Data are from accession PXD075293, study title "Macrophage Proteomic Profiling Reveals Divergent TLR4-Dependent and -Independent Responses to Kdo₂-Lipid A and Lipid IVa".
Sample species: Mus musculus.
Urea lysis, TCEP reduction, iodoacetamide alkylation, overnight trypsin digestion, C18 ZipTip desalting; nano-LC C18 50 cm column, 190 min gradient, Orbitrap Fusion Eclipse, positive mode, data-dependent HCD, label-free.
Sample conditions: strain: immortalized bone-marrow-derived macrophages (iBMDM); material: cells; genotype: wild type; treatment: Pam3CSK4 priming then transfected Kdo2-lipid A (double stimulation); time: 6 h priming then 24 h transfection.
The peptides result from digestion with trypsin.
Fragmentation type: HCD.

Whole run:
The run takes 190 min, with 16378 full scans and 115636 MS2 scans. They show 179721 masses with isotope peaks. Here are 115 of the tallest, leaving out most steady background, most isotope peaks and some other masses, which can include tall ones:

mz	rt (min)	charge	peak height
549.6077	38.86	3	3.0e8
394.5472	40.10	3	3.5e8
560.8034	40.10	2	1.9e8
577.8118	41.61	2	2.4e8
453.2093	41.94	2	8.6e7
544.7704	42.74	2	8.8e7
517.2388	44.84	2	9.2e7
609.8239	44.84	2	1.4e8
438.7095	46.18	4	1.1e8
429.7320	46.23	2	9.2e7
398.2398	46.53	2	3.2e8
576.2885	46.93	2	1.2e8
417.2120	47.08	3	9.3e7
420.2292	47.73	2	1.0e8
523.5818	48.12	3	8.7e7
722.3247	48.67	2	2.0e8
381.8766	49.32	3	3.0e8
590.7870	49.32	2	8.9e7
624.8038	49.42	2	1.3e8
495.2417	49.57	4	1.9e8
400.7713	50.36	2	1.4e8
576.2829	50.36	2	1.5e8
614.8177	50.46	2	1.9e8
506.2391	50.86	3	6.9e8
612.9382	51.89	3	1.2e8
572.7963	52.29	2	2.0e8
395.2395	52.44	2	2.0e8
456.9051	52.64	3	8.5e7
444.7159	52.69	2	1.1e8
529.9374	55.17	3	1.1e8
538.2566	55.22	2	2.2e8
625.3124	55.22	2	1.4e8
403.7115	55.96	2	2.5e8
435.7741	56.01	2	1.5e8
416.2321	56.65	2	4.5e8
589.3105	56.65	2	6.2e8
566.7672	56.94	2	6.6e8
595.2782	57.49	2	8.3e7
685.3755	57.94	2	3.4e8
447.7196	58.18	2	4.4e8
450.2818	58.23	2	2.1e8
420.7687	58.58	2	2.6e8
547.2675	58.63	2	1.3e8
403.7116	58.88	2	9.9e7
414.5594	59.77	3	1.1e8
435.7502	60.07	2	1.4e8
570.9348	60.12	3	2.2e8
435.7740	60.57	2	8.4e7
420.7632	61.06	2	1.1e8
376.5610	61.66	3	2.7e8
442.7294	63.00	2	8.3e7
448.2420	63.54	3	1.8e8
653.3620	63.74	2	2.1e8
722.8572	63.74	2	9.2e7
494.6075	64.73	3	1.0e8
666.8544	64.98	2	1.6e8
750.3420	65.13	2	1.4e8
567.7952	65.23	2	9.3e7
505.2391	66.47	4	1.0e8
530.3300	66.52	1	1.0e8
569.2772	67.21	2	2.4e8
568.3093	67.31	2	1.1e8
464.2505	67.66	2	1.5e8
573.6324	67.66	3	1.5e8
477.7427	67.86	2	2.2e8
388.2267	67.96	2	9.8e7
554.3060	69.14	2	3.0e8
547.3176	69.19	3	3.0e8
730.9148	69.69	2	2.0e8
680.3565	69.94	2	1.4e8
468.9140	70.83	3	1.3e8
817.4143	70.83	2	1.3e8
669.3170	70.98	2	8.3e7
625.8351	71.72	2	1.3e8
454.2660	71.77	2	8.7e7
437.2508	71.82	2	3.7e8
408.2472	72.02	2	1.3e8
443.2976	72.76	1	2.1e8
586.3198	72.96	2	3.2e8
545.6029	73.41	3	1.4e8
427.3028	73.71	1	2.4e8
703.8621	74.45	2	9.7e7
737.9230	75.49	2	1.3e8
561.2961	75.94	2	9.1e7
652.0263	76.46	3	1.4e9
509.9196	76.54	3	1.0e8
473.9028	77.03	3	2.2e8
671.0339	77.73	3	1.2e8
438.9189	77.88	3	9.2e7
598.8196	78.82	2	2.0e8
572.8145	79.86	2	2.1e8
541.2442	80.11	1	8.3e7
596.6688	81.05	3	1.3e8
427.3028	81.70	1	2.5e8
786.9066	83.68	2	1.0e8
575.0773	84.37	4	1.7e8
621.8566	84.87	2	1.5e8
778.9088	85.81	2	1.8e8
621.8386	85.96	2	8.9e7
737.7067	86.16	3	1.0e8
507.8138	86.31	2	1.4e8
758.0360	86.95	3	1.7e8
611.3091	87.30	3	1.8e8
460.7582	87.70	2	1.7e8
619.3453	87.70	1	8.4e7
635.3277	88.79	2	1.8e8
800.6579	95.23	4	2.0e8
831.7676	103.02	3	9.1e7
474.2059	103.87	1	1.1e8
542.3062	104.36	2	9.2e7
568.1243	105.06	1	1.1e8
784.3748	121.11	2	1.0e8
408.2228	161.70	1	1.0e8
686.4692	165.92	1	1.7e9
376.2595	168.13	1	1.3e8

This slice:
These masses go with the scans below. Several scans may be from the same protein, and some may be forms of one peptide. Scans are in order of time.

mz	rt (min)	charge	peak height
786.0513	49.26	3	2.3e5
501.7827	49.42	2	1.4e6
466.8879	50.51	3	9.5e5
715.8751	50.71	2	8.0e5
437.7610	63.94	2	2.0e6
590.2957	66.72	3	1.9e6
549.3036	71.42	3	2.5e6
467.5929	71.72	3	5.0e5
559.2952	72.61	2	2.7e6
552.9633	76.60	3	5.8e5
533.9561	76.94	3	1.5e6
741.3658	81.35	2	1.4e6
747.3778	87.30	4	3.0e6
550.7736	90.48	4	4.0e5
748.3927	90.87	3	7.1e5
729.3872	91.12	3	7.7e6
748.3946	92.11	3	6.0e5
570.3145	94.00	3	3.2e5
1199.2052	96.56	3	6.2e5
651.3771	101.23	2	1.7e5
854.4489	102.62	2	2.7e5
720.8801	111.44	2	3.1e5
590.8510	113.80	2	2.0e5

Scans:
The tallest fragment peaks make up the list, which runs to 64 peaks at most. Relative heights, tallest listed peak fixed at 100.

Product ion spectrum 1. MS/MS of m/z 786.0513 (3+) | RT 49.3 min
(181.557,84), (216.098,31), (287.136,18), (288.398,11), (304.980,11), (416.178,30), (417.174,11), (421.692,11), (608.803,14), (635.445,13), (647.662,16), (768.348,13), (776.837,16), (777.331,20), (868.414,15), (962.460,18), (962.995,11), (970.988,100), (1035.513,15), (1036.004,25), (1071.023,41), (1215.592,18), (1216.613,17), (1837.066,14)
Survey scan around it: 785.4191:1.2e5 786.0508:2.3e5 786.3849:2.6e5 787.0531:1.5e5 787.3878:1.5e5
Potential peptides: {"SQAEPLSGNKEPLADTSNNQQK": "tentative, 60%"}
Protein: YLP motif-containing protein 1 (Ylpm1, D3YWX2), if the peptide is right
Marked peaks: 1215.592 = y11, 970.988 = y18^2+, 1035.513 = y19^2+, 1071.023 = y20^2+, 216.098 = b2, 287.136 = b3, 416.178 = b4, 962.460 = y18-NH3^2+, 417.174 = TSNN internal

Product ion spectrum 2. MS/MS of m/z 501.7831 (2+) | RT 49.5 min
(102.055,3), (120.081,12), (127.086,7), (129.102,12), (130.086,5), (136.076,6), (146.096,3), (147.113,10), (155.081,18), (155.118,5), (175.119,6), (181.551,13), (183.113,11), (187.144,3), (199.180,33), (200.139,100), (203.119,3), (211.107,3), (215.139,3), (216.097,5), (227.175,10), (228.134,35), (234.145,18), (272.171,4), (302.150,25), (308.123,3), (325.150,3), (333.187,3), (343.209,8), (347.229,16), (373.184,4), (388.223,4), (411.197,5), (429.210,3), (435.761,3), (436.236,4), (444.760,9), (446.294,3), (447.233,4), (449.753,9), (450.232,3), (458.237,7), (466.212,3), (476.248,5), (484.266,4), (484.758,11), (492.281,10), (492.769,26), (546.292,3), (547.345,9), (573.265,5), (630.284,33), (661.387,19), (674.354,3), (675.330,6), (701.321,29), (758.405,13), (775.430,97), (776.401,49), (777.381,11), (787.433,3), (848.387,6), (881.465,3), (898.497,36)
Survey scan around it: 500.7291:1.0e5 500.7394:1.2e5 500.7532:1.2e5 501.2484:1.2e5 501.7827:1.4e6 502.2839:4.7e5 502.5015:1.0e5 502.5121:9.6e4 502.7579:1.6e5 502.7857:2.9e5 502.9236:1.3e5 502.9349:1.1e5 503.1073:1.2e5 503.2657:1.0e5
Potential peptides: {"NLNNTVLSK": "confident, 99%"}
Protein: Bifunctional glutamate/proline--tRNA ligase (Eprs1, Q8CGC7)
Marked peaks: 147.113 = y1, 234.145 = y2, 347.229 = y3, 446.294 = y4, 547.345 = y5, 661.387 = y6, 775.430 = y7, 388.223 = y7^2+, 444.760 = y8^2+, 228.134 = b2, 129.102 = y1-H2O, 130.086 = y1-NH3, 215.139 = y4-NH3^2+, 758.405 = y7-NH3, 211.107 = b2-NH3, 325.150 = b3-NH3, 200.139 = a2, 216.097 = NT internal, 429.210 = NNTV internal

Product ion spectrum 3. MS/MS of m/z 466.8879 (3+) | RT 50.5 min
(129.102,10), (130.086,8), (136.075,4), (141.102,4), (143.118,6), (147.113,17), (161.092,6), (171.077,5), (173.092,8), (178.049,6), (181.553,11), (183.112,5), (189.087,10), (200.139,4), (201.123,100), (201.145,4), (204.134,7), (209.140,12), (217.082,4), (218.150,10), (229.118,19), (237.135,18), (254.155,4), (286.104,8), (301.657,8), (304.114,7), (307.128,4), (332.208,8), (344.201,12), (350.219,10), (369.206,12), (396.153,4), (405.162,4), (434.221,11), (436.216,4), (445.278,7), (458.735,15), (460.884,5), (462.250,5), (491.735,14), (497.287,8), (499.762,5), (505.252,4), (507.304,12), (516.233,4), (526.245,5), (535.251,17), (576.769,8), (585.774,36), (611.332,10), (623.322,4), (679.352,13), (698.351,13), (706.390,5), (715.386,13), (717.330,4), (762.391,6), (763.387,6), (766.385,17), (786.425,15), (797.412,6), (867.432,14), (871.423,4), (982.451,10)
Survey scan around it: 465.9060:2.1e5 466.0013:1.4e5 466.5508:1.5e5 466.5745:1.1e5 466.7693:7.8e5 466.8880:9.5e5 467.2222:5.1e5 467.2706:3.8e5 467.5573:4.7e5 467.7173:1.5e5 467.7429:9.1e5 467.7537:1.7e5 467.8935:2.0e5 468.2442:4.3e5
Potential peptides: unknown

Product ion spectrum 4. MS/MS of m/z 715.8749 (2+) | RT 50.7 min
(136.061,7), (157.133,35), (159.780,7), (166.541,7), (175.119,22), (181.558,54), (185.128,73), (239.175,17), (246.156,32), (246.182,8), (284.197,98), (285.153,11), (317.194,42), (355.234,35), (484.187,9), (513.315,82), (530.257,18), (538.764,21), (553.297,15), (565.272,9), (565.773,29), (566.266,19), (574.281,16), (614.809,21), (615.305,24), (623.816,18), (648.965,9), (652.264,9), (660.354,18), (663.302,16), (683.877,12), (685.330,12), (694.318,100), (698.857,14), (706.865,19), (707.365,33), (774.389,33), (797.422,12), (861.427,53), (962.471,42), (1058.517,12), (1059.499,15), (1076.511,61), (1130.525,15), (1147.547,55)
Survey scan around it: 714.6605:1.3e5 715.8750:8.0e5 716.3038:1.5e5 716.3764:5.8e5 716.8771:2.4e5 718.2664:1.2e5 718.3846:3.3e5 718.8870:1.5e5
Potential peptides: {"ALVANTSNM(+15.99)PVAAR": "confident, 99%"}
Protein: V-type proton ATPase catalytic subunit A (Atp6v1a, P50516)
Marked peaks: 175.119 = y1, 246.156 = y2, 317.194 = y3, 513.315 = y5, 660.354 = y6, 774.389 = y7, 861.427 = y8, 962.471 = y9, 1076.511 = y10, 538.764 = y10^2+, 1147.547 = y11, 574.281 = y11^2+, 623.816 = y12^2+, 185.128 = b2, 284.197 = b3, 355.234 = b4, 797.422 = y8-CH4SO, 1059.499 = y10-NH3, 1130.525 = y11-NH3, 565.272 = y11-H2O^2+, 565.773 = y11-NH3^2+, 614.809 = y12-H2O^2+, 615.305 = y12-NH3^2+, 553.297 = b6-NH3, 157.133 = a2, 683.877 = precursor-CH4SO^2+, 706.865 = precursor-H2O^2+, 707.365 = precursor-NH3^2+

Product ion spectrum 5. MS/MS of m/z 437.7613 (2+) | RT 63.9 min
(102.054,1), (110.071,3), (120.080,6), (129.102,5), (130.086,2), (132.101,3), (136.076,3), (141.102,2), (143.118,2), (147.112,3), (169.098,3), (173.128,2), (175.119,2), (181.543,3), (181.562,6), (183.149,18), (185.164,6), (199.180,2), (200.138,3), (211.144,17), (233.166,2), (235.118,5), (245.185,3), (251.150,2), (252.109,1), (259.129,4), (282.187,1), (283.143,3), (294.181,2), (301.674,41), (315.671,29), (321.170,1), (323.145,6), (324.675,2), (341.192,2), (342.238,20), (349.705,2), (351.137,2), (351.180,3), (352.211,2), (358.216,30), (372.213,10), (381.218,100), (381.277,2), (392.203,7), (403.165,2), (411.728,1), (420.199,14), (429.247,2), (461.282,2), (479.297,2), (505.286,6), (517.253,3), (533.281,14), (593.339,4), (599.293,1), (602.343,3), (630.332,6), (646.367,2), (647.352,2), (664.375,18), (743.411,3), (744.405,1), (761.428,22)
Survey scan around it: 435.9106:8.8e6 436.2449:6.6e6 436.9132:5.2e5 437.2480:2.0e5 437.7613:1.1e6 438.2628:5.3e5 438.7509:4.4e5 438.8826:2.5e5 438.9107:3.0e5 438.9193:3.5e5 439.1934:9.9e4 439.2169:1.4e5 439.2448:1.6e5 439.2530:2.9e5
Potential peptides: {"LPANHPLL": "confident, 99%"}
Protein: V-type proton ATPase catalytic subunit A (Atp6v1a, P50516)
Marked peaks: 132.101 = y1, 245.185 = y2, 342.238 = y3, 479.297 = y4, 593.339 = y5, 664.375 = y6, 761.428 = y7, 381.218 = y7^2+, 211.144 = b2, 533.281 = b5, 630.332 = b6, 315.671 = b6^2+, 743.411 = b7, 372.213 = b7^2+, 647.352 = y6-NH3, 744.405 = y7-NH3, 183.149 = a2, 505.286 = a5, 602.343 = a6, 429.247 = precursor-NH3^2+, 141.102 = PA-CO internal, 169.098 = PA internal, 235.118 = HP internal, 252.109 = NH internal, 323.145 = ANH internal, 420.199 = PANH internal, 517.253 = PANHP internal, 110.071 = imm. H

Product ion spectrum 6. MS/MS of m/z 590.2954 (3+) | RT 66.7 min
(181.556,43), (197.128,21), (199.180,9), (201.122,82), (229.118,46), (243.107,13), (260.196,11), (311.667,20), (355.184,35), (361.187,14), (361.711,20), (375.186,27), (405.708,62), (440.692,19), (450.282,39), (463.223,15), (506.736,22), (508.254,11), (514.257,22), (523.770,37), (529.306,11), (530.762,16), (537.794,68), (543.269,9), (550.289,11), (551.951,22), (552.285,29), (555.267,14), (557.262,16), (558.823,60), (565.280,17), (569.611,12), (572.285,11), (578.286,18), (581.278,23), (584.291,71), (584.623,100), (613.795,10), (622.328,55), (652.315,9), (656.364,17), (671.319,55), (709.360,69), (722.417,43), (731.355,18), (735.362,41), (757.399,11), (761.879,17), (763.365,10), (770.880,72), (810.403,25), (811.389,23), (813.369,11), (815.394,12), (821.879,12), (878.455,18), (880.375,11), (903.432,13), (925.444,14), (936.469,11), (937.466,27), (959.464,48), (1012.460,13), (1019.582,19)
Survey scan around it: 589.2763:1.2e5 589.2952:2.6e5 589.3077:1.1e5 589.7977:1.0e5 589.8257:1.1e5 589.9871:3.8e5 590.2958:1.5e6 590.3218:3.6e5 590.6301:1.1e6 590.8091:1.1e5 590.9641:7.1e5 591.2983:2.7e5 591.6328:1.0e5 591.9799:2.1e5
Potential peptides: {"DLAKDITSDTSGDFRK": "confident, 99%"}
Protein: Annexin A1 (Anxa1, P10107)
Marked peaks: 450.282 = y3, 622.328 = y5, 311.667 = y5^2+, 709.360 = y6, 355.184 = y6^2+, 810.403 = y7, 405.708 = y7^2+, 925.444 = y8, 463.223 = y8^2+, 1012.460 = y9, 506.736 = y9^2+, 557.262 = y10^2+, 613.795 = y11^2+, 671.319 = y12^2+, 735.362 = y13^2+, 770.880 = y14^2+, 514.257 = y14^3+, 551.951 = y15^3+, 229.118 = b2, 543.269 = b5, 656.364 = b6, 757.399 = b7, 959.464 = b9, 530.762 = b10^2+, 761.879 = y14-H2O^2+, 565.280 = b11-H2O^2+, 201.122 = a2, 584.291 = precursor-H2O^3+, 584.623 = precursor-NH3^3+, 552.285 = y15^3+ M+1

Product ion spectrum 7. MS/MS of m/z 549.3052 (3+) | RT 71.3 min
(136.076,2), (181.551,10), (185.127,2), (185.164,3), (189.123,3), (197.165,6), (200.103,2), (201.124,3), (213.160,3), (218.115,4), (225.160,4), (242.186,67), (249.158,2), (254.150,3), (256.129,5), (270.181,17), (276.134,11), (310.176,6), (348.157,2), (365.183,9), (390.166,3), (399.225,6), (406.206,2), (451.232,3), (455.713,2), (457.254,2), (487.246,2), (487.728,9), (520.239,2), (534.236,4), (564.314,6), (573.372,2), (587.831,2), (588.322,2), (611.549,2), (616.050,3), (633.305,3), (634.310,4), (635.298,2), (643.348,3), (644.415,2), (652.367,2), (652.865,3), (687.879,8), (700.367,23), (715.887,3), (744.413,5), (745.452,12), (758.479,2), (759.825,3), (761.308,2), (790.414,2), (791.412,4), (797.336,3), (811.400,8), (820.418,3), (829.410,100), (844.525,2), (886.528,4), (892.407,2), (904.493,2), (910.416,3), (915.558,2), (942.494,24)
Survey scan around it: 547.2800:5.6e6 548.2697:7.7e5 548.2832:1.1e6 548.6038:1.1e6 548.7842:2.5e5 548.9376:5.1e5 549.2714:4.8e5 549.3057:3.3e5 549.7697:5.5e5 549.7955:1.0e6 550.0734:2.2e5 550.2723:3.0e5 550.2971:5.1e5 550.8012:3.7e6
Potential peptides: {"ASLAETDK(+57.02)ITLEVAK": "doubtful, 20%", "ASLAETDKITLE(+57.02)VAK": "doubtful, 10%", "ASLAETD(+57.02)KITLEVAK": "doubtful, 5%"}
The doubt is over which residue is modified.
Protein: V-type proton ATPase catalytic subunit A (Atp6v1a, P50516), if the peptide is right
Marked peaks under the best match: 587.831 = y10^2+, 652.367 = y11^2+, 687.879 = y12^2+, 744.413 = y13^2+, 201.124 = y2-NH3, 643.348 = y11-H2O^2+, 254.150 = b3-H2O, 652.865 = y11^2+ M+1

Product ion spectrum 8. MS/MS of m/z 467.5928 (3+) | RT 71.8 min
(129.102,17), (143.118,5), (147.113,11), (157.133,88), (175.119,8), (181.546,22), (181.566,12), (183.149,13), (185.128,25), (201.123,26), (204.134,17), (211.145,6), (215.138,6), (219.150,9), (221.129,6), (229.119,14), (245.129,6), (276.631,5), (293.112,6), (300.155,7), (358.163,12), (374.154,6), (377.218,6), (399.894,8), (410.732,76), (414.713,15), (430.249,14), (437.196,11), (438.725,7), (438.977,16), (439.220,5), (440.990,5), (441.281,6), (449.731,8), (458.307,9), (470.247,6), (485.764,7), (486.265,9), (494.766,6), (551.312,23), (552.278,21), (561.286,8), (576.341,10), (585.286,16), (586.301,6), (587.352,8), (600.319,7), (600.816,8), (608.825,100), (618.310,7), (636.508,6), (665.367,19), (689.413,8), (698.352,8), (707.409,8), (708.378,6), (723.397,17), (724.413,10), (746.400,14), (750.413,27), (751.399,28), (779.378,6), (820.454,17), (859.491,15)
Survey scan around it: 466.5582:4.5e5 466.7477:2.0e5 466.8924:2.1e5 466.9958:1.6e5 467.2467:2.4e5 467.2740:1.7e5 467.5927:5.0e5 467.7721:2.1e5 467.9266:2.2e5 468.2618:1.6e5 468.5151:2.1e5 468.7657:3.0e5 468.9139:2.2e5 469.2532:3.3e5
Potential peptides: {"ALDLELKGD(+57.02)IEK": "doubtful, 30%", "ALDLELKGDIE(+57.02)K": "doubtful, 25%", "ALDLELK(+57.02)GDIEK": "doubtful, 10%"}
The doubt is over which residue is modified.
Protein: Annexin A1 (Anxa1, P10107), if the peptide is right
Marked peaks under the best match: 147.113 = y1, 561.286 = y4, 618.310 = y5, 746.400 = y6, 859.491 = y7, 430.249 = y7^2+, 494.766 = y8^2+, 551.312 = y9^2+, 608.825 = y10^2+, 665.367 = y11^2+, 185.128 = b2, 300.155 = b3, 129.102 = y1-H2O, 485.764 = y8-H2O^2+, 600.319 = y10-NH3^2+, 157.133 = a2, 358.163 = DLE internal, 600.816 = y10-NH3^2+ M+1

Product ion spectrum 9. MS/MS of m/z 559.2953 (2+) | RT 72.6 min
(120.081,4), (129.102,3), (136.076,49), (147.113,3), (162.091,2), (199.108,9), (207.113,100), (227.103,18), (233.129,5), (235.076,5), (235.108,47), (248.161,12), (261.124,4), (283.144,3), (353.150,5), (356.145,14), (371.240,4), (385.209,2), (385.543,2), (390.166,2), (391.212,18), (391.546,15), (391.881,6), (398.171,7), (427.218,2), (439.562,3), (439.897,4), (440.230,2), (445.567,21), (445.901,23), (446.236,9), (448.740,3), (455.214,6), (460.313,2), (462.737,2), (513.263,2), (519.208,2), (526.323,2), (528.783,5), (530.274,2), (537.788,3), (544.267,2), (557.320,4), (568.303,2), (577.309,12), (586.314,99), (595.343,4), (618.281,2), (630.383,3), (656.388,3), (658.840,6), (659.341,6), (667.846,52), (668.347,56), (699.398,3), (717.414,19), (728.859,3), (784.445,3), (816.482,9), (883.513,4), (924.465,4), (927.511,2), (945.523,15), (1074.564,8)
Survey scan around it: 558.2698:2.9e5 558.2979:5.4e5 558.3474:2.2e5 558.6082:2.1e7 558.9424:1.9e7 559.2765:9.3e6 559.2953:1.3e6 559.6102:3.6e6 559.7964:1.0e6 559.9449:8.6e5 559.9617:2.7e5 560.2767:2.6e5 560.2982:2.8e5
Potential peptides: {"SM(+15.99)VQVWPVR": "tentative, 45%"}
Protein: V-type proton ATPase catalytic subunit A (Atp6v1a, P50516), if the peptide is right
Marked peaks: 371.240 = y3, 557.320 = y4, 656.388 = y5, 784.445 = y6, 883.513 = y7, 235.076 = b2

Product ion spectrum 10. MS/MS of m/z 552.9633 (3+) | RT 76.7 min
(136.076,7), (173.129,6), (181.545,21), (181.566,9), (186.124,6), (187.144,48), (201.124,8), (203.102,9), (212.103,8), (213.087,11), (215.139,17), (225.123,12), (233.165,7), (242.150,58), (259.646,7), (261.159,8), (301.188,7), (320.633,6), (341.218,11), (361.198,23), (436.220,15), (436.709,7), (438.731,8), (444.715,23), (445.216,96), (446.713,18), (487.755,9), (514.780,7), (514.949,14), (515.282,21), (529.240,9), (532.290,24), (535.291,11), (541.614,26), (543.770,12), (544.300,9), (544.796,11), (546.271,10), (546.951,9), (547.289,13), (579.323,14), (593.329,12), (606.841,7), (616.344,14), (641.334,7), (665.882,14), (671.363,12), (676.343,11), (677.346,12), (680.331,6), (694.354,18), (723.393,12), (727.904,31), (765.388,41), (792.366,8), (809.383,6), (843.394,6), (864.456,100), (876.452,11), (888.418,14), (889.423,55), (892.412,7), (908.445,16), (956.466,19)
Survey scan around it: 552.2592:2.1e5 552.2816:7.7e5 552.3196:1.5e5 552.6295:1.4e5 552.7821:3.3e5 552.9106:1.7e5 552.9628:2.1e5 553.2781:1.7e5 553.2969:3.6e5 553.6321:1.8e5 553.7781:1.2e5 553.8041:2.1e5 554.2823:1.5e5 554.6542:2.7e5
Potential peptides: {"NPDVGLK(+57.02)PVWYSPK": "doubtful, 35%", "NPDVGLKPVWYSPK(+57.02)": "doubtful, 5%"}
The doubt is over which residue is modified.
Protein: Bifunctional glutamate/proline--tRNA ligase (Eprs1, Q8CGC7), if the peptide is right
Marked peaks under the best match: 680.331 = y5, 876.452 = y7, 438.731 = y7^2+, 616.344 = y10^2+, 665.882 = y11^2+, 723.393 = y12^2+, 514.949 = y13^3+, 212.103 = b2, 579.323 = y9-NH3^2+, 546.951 = precursor-H2O^3+, 547.289 = precursor-NH3^3+, 136.076 = imm. Y, 515.282 = y13^3+ M+1

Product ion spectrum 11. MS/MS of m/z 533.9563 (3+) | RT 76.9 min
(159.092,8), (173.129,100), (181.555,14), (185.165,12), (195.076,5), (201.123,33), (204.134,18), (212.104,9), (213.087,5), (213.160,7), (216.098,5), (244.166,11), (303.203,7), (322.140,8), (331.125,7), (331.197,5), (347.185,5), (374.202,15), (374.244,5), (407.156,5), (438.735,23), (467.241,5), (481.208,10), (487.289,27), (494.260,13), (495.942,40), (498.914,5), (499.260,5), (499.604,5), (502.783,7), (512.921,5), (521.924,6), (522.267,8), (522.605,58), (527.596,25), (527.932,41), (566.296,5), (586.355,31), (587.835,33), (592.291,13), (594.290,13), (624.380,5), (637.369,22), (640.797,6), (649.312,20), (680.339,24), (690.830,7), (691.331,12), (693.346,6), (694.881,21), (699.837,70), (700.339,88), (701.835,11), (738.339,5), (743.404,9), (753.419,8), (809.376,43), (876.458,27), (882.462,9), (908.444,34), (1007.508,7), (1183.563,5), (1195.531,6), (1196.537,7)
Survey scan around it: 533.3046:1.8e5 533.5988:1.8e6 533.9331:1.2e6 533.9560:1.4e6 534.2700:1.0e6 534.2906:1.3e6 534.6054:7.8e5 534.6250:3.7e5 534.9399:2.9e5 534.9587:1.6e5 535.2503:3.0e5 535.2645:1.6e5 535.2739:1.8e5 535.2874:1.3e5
Potential peptides: {"NPDVGLKPVWYSPK": "confident, 99%"}
Protein: Bifunctional glutamate/proline--tRNA ligase (Eprs1, Q8CGC7)
Marked peaks: 244.166 = y2, 331.197 = y3, 494.260 = y4, 680.339 = y5, 876.458 = y7, 438.735 = y7^2+, 502.783 = y8^2+, 587.835 = y10^2+, 637.369 = y11^2+, 694.881 = y12^2+, 743.404 = y13^2+, 495.942 = y13^3+, 212.104 = b2, 195.076 = b2-NH3, 159.092 = imm. W

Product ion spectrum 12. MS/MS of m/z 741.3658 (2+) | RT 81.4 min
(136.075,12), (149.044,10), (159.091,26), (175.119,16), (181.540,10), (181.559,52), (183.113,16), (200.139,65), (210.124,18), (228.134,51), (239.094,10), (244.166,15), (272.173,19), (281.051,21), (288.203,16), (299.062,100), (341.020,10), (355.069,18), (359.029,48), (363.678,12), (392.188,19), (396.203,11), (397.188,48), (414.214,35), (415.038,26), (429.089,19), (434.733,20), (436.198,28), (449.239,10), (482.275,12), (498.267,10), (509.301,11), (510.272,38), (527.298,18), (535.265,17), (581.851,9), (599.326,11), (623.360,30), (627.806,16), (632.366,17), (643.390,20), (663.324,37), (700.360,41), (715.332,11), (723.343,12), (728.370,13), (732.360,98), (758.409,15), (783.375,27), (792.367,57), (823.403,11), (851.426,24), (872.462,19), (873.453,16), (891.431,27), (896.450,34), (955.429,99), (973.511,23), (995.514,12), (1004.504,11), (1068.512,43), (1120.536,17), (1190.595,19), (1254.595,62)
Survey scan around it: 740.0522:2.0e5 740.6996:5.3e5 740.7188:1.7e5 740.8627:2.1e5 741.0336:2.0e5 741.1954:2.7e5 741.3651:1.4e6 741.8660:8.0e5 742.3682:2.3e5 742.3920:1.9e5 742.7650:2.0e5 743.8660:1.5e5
Potential peptides: {"QVWLYEQVNM(+15.99)R": "confident, 99%"}
Protein: Small nuclear ribonucleoprotein E (Snrpe, P62305)
Marked peaks: 175.119 = y1, 436.198 = y3, 535.265 = y4, 663.324 = y5, 792.367 = y6, 955.429 = y7, 1068.512 = y8, 1254.595 = y9, 627.806 = y9^2+, 228.134 = b2, 414.214 = b3, 527.298 = b4, 599.326 = y5-CH4SO, 728.370 = y6-CH4SO, 891.431 = y7-CH4SO, 1190.595 = y9-CH4SO, 210.124 = b2-H2O, 396.203 = b3-H2O, 397.188 = b3-NH3, 510.272 = b4-NH3, 200.139 = a2, 732.360 = precursor-H2O^2+, 136.075 = imm. Y, 159.091 = imm. W

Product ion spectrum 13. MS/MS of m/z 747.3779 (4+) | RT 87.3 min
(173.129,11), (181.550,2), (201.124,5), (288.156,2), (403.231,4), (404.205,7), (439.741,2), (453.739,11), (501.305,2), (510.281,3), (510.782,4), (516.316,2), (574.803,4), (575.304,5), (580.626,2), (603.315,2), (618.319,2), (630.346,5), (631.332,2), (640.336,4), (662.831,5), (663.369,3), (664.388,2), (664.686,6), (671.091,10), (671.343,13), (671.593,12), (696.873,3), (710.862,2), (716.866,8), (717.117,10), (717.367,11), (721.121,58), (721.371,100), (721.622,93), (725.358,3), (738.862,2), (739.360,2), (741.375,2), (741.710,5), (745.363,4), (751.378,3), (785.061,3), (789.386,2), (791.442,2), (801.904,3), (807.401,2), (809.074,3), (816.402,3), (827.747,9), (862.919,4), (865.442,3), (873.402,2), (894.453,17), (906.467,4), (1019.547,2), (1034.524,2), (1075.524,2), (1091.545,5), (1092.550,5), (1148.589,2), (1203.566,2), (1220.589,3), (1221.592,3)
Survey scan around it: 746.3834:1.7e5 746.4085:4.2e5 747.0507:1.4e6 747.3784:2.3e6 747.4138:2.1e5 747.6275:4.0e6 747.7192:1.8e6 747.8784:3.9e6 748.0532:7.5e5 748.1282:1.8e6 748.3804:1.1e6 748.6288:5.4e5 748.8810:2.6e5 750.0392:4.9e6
Potential peptides: unidentified

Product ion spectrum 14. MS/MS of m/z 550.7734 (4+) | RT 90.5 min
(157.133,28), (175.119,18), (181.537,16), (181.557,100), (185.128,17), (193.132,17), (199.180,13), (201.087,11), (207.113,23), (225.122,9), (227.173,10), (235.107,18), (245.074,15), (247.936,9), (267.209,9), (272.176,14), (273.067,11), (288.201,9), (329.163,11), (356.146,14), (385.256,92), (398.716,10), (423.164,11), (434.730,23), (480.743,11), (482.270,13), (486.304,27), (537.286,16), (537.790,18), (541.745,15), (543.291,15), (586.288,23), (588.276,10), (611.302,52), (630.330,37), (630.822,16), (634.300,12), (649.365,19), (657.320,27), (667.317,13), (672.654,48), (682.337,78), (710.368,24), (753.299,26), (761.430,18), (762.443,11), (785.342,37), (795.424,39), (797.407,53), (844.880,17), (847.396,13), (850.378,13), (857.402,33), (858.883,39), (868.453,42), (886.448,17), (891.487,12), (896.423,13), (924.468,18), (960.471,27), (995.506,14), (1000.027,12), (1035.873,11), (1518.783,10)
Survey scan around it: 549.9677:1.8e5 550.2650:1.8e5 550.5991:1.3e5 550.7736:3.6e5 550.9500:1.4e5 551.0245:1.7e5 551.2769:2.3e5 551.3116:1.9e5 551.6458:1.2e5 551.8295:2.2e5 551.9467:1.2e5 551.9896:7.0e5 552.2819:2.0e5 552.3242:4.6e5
Potential peptides: {"ALDEYYDK(+57.02)HFTEFVPLR": "doubtful, 20%", "ALDEYYDKH(+57.02)FTEFVPLR": "doubtful, 20%", "ALDEYYDKHFTE(+57.02)FVPLR": "doubtful, 15%", "ALDEYYD(+57.02)KHFTEFVPLR": "doubtful, 10%"}
The doubt is over which residue is modified.
Protein: V-type proton ATPase catalytic subunit A (Atp6v1a, P50516), if the peptide is right
Marked peaks under the best match: 175.119 = y1, 288.201 = y2, 385.256 = y3, 193.132 = y3^2+, 886.448 = y13^2+, 634.300 = y14^3+, 672.654 = y15^3+, 185.128 = b2, 785.342 = b12^2+, 858.883 = b13^2+, 850.378 = b13-NH3^2+, 157.133 = a2

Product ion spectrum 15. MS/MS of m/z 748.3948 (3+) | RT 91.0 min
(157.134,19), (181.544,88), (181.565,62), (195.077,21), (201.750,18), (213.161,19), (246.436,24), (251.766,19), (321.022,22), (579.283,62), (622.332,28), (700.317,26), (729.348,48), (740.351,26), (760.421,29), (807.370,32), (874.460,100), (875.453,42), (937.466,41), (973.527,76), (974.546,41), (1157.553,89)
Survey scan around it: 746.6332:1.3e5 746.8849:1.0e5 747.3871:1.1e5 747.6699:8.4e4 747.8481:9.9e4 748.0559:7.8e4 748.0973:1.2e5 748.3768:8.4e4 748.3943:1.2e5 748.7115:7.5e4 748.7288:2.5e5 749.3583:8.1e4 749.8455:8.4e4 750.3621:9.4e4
Potential peptides: {"VGSHITGGDIYGIVNE(+57.02)NSLIK": "doubtful, 30%", "VGSHITGGDIYGIVNENSLIK(+57.02)": "doubtful, 5%"}
The doubt is over which residue is modified.
Protein: V-type proton ATPase catalytic subunit A (Atp6v1a, P50516), if the peptide is right
Marked peaks under the best match: 760.421 = y6, 874.460 = y7, 973.527 = y8, 875.453 = y16^2+, 937.466 = b10, 1157.553 = b12, 579.283 = b12^2+, 213.161 = IV internal

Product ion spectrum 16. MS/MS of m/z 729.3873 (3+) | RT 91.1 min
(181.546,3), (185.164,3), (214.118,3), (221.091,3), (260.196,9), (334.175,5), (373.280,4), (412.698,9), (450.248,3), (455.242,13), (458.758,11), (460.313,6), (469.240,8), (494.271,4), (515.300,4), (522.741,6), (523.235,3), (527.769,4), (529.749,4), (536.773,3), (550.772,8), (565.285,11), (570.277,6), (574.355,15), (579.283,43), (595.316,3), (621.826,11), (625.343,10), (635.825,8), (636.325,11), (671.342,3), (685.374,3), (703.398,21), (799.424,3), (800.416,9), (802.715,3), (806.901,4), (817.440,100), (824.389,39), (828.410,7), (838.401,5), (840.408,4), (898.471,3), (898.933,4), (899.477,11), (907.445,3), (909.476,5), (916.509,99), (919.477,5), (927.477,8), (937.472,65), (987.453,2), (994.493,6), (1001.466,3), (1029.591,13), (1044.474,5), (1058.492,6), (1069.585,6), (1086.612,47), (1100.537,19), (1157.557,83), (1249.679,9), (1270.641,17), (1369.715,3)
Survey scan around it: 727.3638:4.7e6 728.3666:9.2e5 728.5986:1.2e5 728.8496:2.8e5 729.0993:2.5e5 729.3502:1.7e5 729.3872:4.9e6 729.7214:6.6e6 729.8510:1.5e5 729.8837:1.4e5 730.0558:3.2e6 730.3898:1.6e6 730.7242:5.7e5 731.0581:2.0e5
Potential peptides: {"VGSHITGGDIYGIVNENSLIK": "confident, 99%"}
Protein: V-type proton ATPase catalytic subunit A (Atp6v1a, P50516)
Marked peaks: 260.196 = y2, 373.280 = y3, 460.313 = y4, 574.355 = y5, 703.398 = y6, 817.440 = y7, 916.509 = y8, 458.758 = y8^2+, 1029.591 = y9, 515.300 = y9^2+, 1086.612 = y10, 1249.679 = y11, 625.343 = y11^2+, 494.271 = b5, 595.316 = b6, 824.389 = b9, 412.698 = b9^2+, 937.472 = b10, 469.240 = b10^2+, 1100.537 = b11, 550.772 = b11^2+, 1157.557 = b12, 579.283 = b12^2+, 1270.641 = b13, 635.825 = b13^2+, 1369.715 = b14, 806.901 = b16^2+, 907.445 = b18^2+, 799.424 = y7-H2O, 800.416 = y7-NH3, 899.477 = y8-NH3, 450.248 = y8-NH3^2+, 1069.585 = y10-NH3, 570.277 = b12-H2O^2+, 898.933 = b18-NH3^2+, 909.476 = a10, 214.118 = VN internal, 221.091 = YG internal, 334.175 = IYG internal, 636.325 = b13^2+ M+1

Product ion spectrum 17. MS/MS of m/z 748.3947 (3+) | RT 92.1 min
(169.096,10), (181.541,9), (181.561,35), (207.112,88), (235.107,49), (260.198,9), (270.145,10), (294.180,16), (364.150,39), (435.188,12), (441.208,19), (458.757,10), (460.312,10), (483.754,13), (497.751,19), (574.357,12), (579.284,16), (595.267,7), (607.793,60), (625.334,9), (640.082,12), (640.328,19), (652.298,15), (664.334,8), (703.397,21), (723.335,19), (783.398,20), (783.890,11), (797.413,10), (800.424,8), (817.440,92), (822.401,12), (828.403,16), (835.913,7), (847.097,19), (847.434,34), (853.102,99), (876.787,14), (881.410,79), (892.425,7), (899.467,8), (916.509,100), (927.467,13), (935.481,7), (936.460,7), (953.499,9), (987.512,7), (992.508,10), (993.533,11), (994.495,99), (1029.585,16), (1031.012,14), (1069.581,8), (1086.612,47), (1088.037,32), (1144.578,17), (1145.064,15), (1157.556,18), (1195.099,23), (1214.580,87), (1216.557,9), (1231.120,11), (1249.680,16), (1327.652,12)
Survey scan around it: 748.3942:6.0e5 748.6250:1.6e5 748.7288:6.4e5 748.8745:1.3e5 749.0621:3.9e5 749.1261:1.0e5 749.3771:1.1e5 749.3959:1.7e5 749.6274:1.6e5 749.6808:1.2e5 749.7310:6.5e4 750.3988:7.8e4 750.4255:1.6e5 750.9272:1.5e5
Potential peptides: {"VGSH(+57.02)ITGGDIYGIVNENSLIK": "tentative, 40%", "VGSHITGGD(+57.02)IYGIVNENSLIK": "doubtful, 15%"}
The doubt is over which residue is modified.
Protein: V-type proton ATPase catalytic subunit A (Atp6v1a, P50516), if the peptide is right
Marked peaks under the best match: 260.198 = y2, 460.312 = y4, 574.357 = y5, 703.397 = y6, 817.440 = y7, 916.509 = y8, 458.757 = y8^2+, 1029.585 = y9, 1086.612 = y10, 1249.680 = y11, 881.410 = b9, 441.208 = b9^2+, 994.495 = b10, 497.751 = b10^2+, 1157.556 = b11, 579.284 = b11^2+, 1214.580 = b12, 607.793 = b12^2+, 1327.652 = b13, 664.334 = b13^2+, 892.425 = b17^2+, 1069.581 = y10-NH3

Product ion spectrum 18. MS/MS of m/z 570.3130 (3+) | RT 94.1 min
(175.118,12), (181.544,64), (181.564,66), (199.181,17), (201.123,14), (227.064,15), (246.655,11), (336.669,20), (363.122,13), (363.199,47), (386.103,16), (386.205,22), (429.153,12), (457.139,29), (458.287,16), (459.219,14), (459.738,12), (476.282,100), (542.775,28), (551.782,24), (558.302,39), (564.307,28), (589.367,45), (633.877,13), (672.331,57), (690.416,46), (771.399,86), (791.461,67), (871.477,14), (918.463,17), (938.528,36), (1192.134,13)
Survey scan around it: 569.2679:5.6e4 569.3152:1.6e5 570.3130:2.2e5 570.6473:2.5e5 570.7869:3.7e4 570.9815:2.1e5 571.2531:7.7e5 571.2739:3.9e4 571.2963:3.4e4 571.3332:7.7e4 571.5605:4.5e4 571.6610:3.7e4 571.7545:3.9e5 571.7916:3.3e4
Potential peptides: {"K(+57.02)GTDVNVFTTILTSR": "doubtful, 35%", "(+57.02)-KGTDVNVFTTILTSR": "doubtful, 25%", "KGTD(+57.02)VNVFTTILTSR": "doubtful, 15%"}
The doubt is over which residue is modified.
Protein: Annexin A1 (Anxa1, P10107), if the peptide is right
Marked peaks under the best match: 175.118 = y1, 363.199 = y3, 476.282 = y4, 589.367 = y5, 690.416 = y6, 791.461 = y7, 938.528 = y8, 459.219 = b4, 672.331 = b6, 336.669 = b6^2+, 771.399 = b7, 386.205 = b7^2+, 918.463 = b8, 459.738 = b8^2+, 551.782 = b10-H2O^2+, 564.307 = precursor-H2O^3+

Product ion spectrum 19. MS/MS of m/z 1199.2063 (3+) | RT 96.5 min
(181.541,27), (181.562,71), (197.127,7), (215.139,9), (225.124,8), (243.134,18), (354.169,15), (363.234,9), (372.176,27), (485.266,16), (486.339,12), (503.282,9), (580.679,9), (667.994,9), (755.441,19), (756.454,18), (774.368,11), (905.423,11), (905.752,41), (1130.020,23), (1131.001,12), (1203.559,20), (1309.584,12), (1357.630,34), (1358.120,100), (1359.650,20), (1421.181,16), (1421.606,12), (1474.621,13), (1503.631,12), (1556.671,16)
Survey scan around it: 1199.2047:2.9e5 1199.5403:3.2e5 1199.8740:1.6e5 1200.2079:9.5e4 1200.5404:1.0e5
Potential peptides: no reliable match

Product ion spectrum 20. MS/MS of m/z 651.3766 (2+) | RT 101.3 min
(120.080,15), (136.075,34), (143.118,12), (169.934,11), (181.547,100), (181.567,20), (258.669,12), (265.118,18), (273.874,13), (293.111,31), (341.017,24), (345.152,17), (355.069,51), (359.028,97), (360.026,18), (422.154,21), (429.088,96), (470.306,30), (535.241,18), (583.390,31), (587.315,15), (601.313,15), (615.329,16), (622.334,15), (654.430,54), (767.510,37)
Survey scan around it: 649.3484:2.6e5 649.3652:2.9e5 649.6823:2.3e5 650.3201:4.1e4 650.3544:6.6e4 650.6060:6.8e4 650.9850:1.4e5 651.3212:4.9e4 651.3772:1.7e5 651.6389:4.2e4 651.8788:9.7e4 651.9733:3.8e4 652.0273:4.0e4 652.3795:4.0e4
Potential peptides: {"YEELLAIPVVR": "confident, 99%"}
Protein: Bifunctional glutamate/proline--tRNA ligase (Eprs1, Q8CGC7)
Marked peaks: 470.306 = y4, 583.390 = y5, 654.430 = y6, 767.510 = y7, 293.111 = b2, 422.154 = b3, 535.241 = b4, 265.118 = a2, 136.075 = imm. Y

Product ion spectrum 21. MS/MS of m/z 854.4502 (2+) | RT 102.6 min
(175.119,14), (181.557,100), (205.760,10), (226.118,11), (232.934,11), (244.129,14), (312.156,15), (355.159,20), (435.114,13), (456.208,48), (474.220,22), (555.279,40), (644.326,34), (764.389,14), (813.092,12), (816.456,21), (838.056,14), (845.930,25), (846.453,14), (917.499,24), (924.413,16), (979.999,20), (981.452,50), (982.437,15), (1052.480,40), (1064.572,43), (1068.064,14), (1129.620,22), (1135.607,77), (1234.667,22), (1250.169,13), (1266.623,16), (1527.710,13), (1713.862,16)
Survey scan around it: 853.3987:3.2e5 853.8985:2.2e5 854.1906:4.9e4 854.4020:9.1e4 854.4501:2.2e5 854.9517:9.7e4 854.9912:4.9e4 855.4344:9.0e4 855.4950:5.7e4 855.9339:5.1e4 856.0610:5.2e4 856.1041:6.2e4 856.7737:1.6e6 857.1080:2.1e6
Potential peptides: {"(+57.02)-VSETVAFTDVNSILR": "leaning, 70%"}
Protein: Bifunctional glutamate/proline--tRNA ligase (Eprs1, Q8CGC7), if the peptide is right
Marked peaks: 175.119 = y1, 816.456 = y7, 917.499 = y8, 1064.572 = y9, 1135.607 = y10, 1234.667 = y11, 244.129 = b2, 474.220 = b4, 644.326 = b6, 226.118 = b2-H2O, 355.159 = b3-H2O, 456.208 = b4-H2O, 555.279 = b5-H2O, 845.930 = precursor-NH3^2+

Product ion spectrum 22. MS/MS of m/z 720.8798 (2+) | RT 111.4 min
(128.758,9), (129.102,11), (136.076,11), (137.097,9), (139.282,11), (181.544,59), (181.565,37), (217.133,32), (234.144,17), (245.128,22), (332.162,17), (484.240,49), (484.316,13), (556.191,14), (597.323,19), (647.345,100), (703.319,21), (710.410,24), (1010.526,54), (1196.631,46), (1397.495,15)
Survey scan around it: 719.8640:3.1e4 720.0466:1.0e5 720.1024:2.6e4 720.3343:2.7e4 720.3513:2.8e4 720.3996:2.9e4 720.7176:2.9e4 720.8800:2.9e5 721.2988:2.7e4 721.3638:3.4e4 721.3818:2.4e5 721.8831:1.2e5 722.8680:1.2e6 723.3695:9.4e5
Potential peptides: {"FPSVNWLISYSK": "confident, 99%"}
Protein: V-type proton ATPase catalytic subunit A (Atp6v1a, P50516)
Marked peaks: 234.144 = y2, 484.240 = y4, 597.323 = y5, 710.410 = y6, 1010.526 = y8, 1196.631 = y10, 647.345 = y11^2+, 245.128 = b2, 332.162 = b3, 129.102 = y1-H2O, 217.133 = a2, 136.076 = imm. Y

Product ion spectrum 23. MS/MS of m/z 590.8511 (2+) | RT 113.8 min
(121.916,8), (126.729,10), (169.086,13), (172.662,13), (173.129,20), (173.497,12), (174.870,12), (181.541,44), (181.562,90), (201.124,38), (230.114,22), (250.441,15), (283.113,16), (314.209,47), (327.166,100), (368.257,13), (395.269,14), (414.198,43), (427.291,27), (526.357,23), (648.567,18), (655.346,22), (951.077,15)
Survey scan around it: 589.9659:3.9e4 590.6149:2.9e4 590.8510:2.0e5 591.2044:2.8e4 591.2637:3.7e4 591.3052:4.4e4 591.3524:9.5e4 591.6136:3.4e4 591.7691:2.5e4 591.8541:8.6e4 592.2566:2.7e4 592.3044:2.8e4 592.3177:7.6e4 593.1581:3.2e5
Potential peptides: {"SLLLVLQSPPN": "confident, 99%"}
Protein: Alpha-mannosidase 2C1 (Man2c1, Q91W89)
Marked peaks: 230.114 = y2, 327.166 = y3, 414.198 = y4, 655.346 = y6, 201.124 = b2, 314.209 = b3, 427.291 = b4, 526.357 = b5, 173.129 = a2

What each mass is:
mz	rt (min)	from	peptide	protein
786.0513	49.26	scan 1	SQAEPLSGNKEPLADTSNNQQK (uncertain)	Ylpm1, if the peptide is right
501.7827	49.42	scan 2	NLNNTVLSK	Eprs1
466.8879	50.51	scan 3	unlabelled	-
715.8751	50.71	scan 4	ALVANTSNM(+15.99)PVAAR	Atp6v1a
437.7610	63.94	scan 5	LPANHPLL	Atp6v1a
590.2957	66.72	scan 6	DLAKDITSDTSGDFRK	Anxa1
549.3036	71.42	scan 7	ASLAETDK(+57.02)ITLEVAK (only a guess)	Atp6v1a, if the peptide is right
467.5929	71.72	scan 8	ALDLELKGD(+57.02)IEK (only a guess)	Anxa1, if the peptide is right
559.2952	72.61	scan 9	SM(+15.99)VQVWPVR (only a guess)	Atp6v1a, if the peptide is right
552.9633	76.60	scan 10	NPDVGLK(+57.02)PVWYSPK (only a guess)	Eprs1, if the peptide is right
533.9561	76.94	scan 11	NPDVGLKPVWYSPK	Eprs1
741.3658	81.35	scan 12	QVWLYEQVNM(+15.99)R	Snrpe
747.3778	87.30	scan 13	unlabelled	-
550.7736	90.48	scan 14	ALDEYYDK(+57.02)HFTEFVPLR (only a guess)	Atp6v1a, if the peptide is right
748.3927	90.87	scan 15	VGSHITGGDIYGIVNE(+57.02)NSLIK (only a guess)	Atp6v1a, if the peptide is right
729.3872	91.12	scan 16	VGSHITGGDIYGIVNENSLIK	Atp6v1a
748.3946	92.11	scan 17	VGSH(+57.02)ITGGDIYGIVNENSLIK (only a guess)	Atp6v1a, if the peptide is right
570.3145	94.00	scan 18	K(+57.02)GTDVNVFTTILTSR (only a guess)	Anxa1, if the peptide is right
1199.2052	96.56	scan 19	unlabelled	-
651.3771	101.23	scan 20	YEELLAIPVVR	Eprs1
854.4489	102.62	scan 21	(+57.02)-VSETVAFTDVNSILR (uncertain)	Eprs1, if the peptide is right
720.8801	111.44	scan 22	FPSVNWLISYSK	Atp6v1a
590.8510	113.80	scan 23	SLLLVLQSPPN	Man2c1

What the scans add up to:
- Scans 2, 11 and 20: 3 peptides of Bifunctional glutamate/proline--tRNA ligase (Eprs1, Q8CGC7). These scans cover residues 427-435, 536-549 and 1197-1207 of its 1512 residues. Scans 10 and 21 may belong here too.
- Scans 4, 5, 16 and 22: 4 peptides of V-type proton ATPase catalytic subunit A (Atp6v1a, P50516). These scans cover residues 143-163, 221-228, 310-323 and 445-456 of its 617 residues. Scans 7, 9, 14, 15 and 17 may belong here too.